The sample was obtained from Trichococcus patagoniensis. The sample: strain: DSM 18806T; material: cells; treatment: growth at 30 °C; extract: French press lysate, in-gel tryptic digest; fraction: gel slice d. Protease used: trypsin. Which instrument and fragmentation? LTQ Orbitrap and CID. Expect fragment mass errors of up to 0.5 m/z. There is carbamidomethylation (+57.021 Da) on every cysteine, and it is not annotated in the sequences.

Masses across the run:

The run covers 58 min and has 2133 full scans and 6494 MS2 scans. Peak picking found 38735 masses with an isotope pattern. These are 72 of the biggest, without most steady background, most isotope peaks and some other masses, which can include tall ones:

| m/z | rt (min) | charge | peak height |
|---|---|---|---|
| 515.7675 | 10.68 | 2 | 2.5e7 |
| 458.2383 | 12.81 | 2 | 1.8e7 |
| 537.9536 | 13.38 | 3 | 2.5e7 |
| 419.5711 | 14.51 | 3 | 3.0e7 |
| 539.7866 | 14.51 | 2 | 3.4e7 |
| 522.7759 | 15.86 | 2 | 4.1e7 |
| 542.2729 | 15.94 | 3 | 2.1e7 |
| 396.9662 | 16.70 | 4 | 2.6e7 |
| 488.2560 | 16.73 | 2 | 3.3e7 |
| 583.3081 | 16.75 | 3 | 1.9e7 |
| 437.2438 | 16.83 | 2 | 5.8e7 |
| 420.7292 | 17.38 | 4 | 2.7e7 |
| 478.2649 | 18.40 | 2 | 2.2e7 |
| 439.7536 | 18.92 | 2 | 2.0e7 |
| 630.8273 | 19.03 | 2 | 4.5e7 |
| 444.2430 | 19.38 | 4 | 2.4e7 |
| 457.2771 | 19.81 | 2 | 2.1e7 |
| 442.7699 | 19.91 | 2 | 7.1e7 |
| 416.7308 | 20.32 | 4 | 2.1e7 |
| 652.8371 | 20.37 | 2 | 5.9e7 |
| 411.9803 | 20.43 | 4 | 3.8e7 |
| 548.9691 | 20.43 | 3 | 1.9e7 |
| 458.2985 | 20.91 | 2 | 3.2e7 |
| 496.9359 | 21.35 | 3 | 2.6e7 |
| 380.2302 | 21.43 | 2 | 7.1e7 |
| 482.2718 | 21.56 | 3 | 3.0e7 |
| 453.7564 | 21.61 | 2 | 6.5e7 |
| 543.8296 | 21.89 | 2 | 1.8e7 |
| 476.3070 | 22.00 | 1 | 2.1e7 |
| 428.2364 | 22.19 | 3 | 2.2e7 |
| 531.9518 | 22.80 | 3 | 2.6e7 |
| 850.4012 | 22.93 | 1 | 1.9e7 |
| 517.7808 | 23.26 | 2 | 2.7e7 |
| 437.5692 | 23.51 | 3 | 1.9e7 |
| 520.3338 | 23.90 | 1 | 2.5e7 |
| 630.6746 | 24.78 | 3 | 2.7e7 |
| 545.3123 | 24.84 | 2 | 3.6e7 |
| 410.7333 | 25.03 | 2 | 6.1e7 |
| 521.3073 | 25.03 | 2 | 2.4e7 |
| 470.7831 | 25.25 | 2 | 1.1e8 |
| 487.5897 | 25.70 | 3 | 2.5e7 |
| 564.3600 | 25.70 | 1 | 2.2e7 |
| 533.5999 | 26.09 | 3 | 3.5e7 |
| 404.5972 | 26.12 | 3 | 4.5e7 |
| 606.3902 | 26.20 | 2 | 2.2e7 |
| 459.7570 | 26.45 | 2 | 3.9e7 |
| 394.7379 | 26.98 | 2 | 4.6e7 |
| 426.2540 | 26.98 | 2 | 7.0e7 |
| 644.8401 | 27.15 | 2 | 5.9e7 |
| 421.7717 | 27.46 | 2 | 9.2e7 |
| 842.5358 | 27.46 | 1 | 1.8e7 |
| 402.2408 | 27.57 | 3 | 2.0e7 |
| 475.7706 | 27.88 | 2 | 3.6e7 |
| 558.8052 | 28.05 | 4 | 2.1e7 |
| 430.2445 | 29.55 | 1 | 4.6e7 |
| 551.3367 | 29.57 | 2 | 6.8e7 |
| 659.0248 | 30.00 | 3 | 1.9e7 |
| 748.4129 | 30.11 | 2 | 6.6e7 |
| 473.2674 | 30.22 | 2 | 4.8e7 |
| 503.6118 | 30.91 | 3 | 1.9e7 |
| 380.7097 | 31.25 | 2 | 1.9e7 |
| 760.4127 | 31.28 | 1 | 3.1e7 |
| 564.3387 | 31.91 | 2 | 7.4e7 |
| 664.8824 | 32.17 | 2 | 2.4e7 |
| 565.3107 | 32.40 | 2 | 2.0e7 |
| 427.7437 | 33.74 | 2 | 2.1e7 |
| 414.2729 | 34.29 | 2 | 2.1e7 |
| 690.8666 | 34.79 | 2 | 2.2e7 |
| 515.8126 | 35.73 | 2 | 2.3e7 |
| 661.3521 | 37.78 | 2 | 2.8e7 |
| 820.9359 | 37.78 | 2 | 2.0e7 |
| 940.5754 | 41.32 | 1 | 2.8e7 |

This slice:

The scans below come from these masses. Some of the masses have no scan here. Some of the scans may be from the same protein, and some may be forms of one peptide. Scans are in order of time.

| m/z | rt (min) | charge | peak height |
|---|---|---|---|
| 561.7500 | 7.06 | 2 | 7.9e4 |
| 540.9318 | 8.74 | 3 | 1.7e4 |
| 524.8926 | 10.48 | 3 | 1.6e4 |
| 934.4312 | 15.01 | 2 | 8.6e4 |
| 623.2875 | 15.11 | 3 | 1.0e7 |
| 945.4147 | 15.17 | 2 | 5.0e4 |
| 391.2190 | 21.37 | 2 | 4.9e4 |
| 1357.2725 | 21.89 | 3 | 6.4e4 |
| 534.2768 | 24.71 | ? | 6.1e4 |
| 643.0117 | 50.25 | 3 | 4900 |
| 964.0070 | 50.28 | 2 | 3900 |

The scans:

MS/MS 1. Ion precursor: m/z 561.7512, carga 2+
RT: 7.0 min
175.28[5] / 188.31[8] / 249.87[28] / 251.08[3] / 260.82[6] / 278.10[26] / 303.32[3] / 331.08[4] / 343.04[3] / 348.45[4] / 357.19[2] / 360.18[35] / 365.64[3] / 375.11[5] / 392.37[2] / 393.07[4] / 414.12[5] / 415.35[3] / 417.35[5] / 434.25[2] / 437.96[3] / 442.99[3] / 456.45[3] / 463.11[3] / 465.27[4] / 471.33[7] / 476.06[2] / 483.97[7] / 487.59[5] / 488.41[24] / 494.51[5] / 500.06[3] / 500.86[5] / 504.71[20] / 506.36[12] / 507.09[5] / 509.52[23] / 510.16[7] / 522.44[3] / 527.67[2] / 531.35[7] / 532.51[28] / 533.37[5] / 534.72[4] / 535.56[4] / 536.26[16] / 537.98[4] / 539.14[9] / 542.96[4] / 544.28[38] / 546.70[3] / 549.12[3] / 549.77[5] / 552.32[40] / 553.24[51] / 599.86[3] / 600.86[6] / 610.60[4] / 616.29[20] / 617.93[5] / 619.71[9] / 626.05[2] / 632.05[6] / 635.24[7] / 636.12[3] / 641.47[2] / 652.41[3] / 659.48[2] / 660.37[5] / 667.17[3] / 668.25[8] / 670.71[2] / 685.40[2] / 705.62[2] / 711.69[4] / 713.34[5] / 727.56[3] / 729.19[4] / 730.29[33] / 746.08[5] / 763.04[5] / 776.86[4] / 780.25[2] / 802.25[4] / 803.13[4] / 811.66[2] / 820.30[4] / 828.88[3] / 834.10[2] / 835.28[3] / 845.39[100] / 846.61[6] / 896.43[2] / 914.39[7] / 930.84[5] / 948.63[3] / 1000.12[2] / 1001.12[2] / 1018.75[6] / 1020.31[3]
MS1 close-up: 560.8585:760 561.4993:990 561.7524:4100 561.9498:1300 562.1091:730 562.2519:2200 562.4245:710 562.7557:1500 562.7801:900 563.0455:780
Candidates, best first: {"NYDNQQGQR": 0.99}
From: Single-stranded DNA-binding protein (C8U37_11359, A0A2T5IIM9)
Ion assignments:
278.10,b(2)
360.18,y(3)
375.11,b(3)-H2O
393.07,b(3)
488.41,y(4)
504.71,y(8)++
507.09,b(4)
552.32,parent-H2O++
616.29,y(5)
635.24,b(5)
636.12,b(5) isotope
713.34,y(6)-NH3
730.29,y(6)
820.30,b(7)
845.39,y(7)

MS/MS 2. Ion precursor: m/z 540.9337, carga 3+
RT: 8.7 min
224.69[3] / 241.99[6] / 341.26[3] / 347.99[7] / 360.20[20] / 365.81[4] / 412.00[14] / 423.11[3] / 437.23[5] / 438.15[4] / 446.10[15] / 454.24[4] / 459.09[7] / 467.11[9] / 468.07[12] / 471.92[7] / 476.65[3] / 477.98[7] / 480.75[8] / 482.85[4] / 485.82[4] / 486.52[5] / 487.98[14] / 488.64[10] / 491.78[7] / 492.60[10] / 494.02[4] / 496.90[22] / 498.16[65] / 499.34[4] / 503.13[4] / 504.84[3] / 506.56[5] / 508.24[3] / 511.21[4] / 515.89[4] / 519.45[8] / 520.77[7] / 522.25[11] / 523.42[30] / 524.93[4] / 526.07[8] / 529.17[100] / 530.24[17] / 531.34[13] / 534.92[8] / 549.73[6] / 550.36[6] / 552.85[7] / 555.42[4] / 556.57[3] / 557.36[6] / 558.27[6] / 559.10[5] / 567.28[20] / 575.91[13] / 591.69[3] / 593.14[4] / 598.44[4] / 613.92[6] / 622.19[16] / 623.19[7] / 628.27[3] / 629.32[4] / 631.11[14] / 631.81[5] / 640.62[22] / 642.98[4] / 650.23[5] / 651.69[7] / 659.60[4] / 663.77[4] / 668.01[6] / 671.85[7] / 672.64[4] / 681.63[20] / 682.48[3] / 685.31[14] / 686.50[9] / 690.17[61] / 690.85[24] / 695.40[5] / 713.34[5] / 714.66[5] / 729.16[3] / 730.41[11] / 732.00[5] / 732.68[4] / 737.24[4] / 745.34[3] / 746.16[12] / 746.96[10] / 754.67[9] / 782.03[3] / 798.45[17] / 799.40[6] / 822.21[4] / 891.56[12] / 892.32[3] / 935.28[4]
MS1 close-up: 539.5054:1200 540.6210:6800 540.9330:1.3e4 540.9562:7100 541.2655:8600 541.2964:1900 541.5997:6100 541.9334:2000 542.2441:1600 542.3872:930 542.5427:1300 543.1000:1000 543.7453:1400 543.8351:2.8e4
Compared with scan 1, the neutral mass is about 498.29 Da heavier. The peaks in common include scan 1's y(3) and y(6). Shifted by that mass: scan 1's b(3) to 891.56 (b(7) here).
Candidates, best first: {"IQTRNYDNQQGQR": 0.99}
From: Single-stranded DNA-binding protein (C8U37_11359, A0A2T5IIM9)
Ion assignments:
360.20,y(3)
446.10,b(7)++
567.28,b(9)++
690.17,y(11)++
730.41,y(6)
754.67,y(12)++
891.56,b(7)

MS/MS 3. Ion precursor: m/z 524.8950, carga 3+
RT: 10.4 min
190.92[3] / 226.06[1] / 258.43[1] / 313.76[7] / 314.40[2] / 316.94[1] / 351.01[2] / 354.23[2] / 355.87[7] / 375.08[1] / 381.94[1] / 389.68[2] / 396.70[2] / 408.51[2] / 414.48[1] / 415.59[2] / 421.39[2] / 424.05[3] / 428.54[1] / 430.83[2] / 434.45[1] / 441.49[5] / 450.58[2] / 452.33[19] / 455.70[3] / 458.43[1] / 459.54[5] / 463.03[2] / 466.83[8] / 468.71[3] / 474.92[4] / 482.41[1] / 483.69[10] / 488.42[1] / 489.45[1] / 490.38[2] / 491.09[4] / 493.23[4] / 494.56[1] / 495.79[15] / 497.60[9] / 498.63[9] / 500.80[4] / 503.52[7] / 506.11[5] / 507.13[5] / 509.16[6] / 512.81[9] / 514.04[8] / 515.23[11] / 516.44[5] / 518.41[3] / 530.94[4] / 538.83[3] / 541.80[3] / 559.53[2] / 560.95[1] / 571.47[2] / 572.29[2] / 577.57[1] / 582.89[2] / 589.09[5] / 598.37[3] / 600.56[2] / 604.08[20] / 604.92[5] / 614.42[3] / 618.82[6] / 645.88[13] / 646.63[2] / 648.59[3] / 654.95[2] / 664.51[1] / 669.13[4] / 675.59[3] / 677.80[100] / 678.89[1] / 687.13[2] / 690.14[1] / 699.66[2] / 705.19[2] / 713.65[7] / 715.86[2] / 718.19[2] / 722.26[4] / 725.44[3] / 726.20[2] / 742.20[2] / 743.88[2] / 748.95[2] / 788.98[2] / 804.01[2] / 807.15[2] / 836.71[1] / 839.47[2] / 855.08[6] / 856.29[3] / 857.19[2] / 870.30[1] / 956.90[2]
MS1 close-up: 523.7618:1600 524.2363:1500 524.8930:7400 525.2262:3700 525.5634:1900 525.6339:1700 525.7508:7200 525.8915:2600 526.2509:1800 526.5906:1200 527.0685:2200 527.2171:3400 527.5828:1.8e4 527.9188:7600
Candidates, best first: {"SMM(+15.99)M(+15.99)QMGQKPSER": 0.45, "SMM(+15.99)MQM(+15.99)GQKPSER": 0.30, "SMMM(+15.99)QM(+15.99)GQKPSER": 0.05}
The doubt is over which residue is modified.
From: UPF0154 protein C8U37_10920 (C8U37_10920, A0A2T5IKA3)
Ion assignments (best match):
452.33,y(11)+++
466.83,y(8)++
530.94,y(9)++
598.37,y(5)-H2O
604.08,y(10)++
677.80,y(11)++

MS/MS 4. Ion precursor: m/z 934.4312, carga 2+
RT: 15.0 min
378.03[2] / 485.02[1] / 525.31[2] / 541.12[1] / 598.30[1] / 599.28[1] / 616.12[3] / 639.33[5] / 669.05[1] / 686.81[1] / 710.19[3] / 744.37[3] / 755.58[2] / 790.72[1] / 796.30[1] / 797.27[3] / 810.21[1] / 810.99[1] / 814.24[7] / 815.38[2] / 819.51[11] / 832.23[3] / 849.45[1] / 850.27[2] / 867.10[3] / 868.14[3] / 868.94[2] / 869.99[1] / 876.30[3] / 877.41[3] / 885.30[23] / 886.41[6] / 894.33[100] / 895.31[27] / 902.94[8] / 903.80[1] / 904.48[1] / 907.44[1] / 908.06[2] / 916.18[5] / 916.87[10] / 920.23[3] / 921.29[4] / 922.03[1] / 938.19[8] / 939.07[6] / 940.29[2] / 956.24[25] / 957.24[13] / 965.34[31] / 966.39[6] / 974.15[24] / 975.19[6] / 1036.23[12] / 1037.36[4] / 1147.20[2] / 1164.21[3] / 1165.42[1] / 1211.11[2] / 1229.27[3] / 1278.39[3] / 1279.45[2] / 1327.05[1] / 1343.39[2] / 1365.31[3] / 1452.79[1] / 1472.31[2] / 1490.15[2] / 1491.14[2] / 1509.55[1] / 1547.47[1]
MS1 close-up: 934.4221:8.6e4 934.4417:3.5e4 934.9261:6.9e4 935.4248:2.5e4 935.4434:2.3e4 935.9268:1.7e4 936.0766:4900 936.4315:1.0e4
Candidates, best first: {"ETGAGSSNQAAPSANFGSSK": 0.99}
From: Single-stranded DNA-binding protein (C8U37_11359, A0A2T5IIM9)
Ion assignments:
525.31,y(5)
639.33,y(6)
710.19,y(7)
797.27,y(8)
814.24,b(9)-H2O
815.38,b(9)-H2O isotope
819.51,y(18)++
832.23,b(9)
876.30,y(9)-H2O
885.30,b(10)-H2O
886.41,b(10)-H2O isotope
894.33,y(9)
895.31,y(9) isotope
956.24,b(11)-H2O
965.34,y(10)
966.39,y(10) isotope
974.15,b(11)
975.19,b(11) isotope
1036.23,y(11)
1037.36,y(11) isotope
1164.21,y(12)
1229.27,b(14)
1278.39,y(13)
1279.45,y(13) isotope
1343.39,b(15)
1365.31,y(14)

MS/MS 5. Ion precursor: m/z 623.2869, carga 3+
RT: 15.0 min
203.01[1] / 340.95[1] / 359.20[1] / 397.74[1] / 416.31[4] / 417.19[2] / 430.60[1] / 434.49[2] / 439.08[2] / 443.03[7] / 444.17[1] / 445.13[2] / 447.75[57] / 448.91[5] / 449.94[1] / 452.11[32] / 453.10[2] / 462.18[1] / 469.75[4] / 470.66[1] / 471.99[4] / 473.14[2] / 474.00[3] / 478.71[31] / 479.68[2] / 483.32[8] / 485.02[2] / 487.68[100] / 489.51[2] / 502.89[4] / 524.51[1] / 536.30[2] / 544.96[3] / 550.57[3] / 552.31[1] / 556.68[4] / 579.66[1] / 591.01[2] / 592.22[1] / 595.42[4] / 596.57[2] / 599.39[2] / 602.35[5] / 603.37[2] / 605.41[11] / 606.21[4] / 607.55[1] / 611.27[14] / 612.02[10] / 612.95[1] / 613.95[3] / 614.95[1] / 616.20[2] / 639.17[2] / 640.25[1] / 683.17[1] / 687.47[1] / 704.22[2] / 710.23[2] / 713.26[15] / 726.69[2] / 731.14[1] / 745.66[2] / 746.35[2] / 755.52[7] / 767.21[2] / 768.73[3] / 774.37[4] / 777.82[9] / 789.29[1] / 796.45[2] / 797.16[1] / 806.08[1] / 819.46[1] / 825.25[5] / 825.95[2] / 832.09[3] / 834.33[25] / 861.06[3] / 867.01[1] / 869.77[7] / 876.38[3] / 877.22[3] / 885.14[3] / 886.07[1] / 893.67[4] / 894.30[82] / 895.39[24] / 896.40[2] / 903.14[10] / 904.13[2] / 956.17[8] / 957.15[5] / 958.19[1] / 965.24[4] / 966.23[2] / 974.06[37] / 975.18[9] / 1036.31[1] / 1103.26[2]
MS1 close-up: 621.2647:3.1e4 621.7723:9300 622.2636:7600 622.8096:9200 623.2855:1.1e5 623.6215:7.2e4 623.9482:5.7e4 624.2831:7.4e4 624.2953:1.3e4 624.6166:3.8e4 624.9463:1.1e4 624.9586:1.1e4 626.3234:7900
Same neutral mass as scan 4, at another charge and at about the same time. Shared peaks include scan 4's b(9), b(11), y(7), y(9) and y(10).
Candidates, best first: {"ETGAGSSNQAAPSANFGSSK": 0.99}
From: Single-stranded DNA-binding protein (C8U37_11359, A0A2T5IIM9)
Ion assignments:
447.75,y(9)++
452.11,b(10)++
478.71,b(11)-H2O++
483.32,y(10)++
487.68,b(11)++
502.89,b(6)
710.23,y(7)
745.66,b(16)++
774.37,b(17)++
832.09,b(9)
869.77,y(19)++
894.30,y(9)
895.39,y(9) isotope
903.14,b(10)
904.13,b(10) isotope
956.17,b(11)-H2O
957.15,b(11)-H2O isotope
965.24,y(10)
966.23,y(10) isotope
974.06,b(11)
975.18,b(11) isotope

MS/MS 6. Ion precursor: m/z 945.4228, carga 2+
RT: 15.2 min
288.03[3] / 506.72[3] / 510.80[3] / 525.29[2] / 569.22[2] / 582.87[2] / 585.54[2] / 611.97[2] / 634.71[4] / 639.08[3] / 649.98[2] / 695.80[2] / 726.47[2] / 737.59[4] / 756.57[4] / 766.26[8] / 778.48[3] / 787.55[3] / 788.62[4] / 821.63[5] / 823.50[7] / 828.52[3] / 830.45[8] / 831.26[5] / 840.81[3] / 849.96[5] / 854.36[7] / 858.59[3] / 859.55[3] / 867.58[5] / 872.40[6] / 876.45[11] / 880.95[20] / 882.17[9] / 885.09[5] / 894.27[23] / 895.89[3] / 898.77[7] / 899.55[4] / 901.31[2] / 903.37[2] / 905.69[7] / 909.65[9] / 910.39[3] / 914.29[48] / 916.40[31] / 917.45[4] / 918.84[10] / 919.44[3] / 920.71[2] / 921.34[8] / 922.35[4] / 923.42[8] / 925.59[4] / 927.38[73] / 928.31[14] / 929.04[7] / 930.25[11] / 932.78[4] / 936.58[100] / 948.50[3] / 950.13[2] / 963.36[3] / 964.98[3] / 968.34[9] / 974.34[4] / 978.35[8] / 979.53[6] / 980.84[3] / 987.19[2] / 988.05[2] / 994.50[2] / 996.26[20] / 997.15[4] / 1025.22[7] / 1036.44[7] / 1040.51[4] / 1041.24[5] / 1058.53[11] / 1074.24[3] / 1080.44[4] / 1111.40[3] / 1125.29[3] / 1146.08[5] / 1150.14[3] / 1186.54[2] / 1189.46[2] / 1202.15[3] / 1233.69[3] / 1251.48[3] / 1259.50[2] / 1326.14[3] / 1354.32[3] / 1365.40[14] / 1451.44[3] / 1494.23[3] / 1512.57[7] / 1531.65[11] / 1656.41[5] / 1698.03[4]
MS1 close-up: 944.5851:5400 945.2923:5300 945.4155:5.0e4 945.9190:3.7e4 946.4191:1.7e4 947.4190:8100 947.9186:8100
Candidates, best first: no peptide assigned

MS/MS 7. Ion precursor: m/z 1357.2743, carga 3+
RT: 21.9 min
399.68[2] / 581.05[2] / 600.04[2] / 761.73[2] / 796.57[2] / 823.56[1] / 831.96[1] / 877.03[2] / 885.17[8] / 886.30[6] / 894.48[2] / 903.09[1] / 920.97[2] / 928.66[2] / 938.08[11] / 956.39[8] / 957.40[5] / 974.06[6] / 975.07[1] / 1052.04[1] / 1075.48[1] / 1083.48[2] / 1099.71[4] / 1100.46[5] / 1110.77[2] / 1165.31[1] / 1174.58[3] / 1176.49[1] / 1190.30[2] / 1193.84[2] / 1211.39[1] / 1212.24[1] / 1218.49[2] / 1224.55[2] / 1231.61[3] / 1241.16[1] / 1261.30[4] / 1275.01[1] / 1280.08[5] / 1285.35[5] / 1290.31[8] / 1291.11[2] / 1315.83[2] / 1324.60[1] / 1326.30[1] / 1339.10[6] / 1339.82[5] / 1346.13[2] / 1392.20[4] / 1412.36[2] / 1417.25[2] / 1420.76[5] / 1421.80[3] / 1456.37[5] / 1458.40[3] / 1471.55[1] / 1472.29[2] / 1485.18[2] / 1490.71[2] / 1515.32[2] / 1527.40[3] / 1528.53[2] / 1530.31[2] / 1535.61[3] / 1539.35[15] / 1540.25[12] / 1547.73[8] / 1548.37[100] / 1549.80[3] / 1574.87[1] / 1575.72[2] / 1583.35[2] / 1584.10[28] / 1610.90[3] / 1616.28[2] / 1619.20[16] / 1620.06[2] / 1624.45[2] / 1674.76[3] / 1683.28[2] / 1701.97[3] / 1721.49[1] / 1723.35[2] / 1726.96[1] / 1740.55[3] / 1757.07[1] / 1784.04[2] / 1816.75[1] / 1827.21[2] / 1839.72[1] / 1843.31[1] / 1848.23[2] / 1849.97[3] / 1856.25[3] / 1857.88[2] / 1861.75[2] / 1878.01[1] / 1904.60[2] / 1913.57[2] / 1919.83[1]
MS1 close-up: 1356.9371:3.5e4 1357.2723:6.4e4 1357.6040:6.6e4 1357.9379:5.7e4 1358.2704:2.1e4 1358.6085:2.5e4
Candidates, best first: {"ETGAGSSNQAAPSANFGSSKSFESNQNQGQYNNQYSSPK picked at isotope +1": 0.98}
From: Single-stranded DNA-binding protein (C8U37_11359, A0A2T5IIM9)
Ion assignments:
956.39,b(11)-H2O
957.40,b(11)-H2O isotope
1100.46,y(9)
1174.58,y(20)++
1285.35,y(11)
1290.31,y(23)++
1420.76,y(25)++
1456.37,y(26)++
1527.40,y(13)
1528.53,y(13) isotope
1539.35,y(28)-H2O++
1547.73,b(17)
1548.37,y(28)++
1584.10,y(29)++
1619.20,y(30)++
1827.21,y(34)++

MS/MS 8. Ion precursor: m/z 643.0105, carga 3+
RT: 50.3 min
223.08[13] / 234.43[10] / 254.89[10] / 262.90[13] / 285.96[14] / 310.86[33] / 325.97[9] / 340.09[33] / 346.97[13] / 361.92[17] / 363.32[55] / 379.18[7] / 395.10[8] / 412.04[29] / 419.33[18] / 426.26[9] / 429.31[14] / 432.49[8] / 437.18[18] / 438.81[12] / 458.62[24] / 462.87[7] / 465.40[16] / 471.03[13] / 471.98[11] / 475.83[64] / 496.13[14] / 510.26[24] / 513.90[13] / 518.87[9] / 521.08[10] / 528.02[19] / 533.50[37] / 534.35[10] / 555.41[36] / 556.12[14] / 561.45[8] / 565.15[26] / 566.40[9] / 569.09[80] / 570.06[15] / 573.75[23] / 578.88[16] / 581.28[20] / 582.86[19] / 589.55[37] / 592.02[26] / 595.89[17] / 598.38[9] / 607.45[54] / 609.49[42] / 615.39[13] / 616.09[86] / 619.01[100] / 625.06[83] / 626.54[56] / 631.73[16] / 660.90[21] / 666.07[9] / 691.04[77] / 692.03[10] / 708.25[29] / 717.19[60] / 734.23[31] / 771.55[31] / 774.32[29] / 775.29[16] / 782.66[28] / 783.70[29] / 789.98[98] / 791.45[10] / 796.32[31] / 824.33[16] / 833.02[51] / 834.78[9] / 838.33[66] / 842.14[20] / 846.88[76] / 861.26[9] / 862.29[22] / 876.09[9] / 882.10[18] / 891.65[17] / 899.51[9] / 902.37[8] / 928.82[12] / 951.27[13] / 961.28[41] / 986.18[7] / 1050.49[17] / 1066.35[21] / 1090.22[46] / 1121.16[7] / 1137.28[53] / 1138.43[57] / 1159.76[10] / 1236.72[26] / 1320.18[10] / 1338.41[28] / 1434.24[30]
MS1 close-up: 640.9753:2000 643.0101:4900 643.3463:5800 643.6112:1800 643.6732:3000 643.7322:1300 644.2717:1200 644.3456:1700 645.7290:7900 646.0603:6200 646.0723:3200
Candidates, best first: {"VYVTEVVADNFTLLESK": 0.99}
From: Single-stranded DNA-binding protein (C8U37_11359, A0A2T5IIM9)
Ion assignments:
262.90,b(2)
361.92,b(3)
462.87,b(4)
475.83,y(4) or y(8)++
533.50,y(9)++
569.09,y(10)++
592.02,b(5)
619.01,b(11)++ or y(11)++
691.04,b(6)
692.03,b(6) isotope
717.19,b(13)-H2O++
782.66,b(14)++
789.98,b(7)
833.02,y(15)++
838.33,b(15)-H2O++
861.26,b(8)
951.27,y(8)
1066.35,y(9)
1090.22,b(10)
1137.28,y(10)
1338.41,b(12)

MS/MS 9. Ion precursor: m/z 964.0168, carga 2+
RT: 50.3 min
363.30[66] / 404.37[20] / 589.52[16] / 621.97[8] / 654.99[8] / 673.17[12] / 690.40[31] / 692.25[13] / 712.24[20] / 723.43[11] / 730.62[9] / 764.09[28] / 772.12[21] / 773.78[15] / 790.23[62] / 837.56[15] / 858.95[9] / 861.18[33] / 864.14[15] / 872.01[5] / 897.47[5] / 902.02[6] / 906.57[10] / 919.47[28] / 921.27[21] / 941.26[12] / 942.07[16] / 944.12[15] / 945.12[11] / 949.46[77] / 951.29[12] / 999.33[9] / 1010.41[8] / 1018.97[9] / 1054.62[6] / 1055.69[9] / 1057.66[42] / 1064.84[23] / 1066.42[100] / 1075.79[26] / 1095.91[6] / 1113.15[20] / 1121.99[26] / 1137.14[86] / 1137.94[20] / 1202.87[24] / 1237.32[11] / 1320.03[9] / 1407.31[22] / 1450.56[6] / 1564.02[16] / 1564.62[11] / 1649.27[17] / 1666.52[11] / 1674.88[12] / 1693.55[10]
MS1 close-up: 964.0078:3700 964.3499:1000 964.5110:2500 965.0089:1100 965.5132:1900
The same neutral mass as scan 8, in a different charge state and at about the same time. Recurring here: scan 8's b(7), b(8), y(8), y(9) and y(10).
Candidates, best first: {"VYVTEVVADNFTLLESK": 0.99}
From: Single-stranded DNA-binding protein (C8U37_11359, A0A2T5IIM9)
Ion assignments:
363.30,y(3)
589.52,y(5)
673.17,b(6)-H2O or y(6)-NH3
690.40,y(6)
790.23,b(7)
837.56,y(7)
861.18,b(8)
951.29,y(8)
1066.42,y(9)
1137.14,y(10)
1137.94,y(10) isotope
1237.32,b(11)
1564.62,b(14)

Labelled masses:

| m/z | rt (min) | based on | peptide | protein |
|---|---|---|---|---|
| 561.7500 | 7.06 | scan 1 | NYDNQQGQR | Single-stranded DNA-binding protein (A0A2T5IIM9) |
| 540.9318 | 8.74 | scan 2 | IQTRNYDNQQGQR | Single-stranded DNA-binding protein (A0A2T5IIM9) |
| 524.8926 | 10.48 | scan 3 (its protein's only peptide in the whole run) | SMM(+15.99)M(+15.99)QMGQKPSER (site uncertain) | UPF0154 protein C8U37_10920 (A0A2T5IKA3) (rests on one peptide) |
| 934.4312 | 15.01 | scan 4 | ETGAGSSNQAAPSANFGSSK | Single-stranded DNA-binding protein (A0A2T5IIM9) |
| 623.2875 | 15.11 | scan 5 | ETGAGSSNQAAPSANFGSSK | Single-stranded DNA-binding protein (A0A2T5IIM9) |
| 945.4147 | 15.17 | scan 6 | not assigned | - |
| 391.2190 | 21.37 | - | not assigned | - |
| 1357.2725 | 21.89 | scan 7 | ETGAGSSNQAAPSANFGSSKSFESNQNQGQYNNQYSSPK picked at isotope +1 | Single-stranded DNA-binding protein (A0A2T5IIM9) |
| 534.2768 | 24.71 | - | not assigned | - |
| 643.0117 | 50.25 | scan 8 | VYVTEVVADNFTLLESK | Single-stranded DNA-binding protein (A0A2T5IIM9) |
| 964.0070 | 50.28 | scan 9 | VYVTEVVADNFTLLESK | Single-stranded DNA-binding protein (A0A2T5IIM9) |

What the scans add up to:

- Scans 1, 2, 4, 5, 7, 8 and 9: 5 peptides of Single-stranded DNA-binding protein (C8U37_11359, A0A2T5IIM9). These scans cover residues 77-106 and 115-153 of its 183 residues.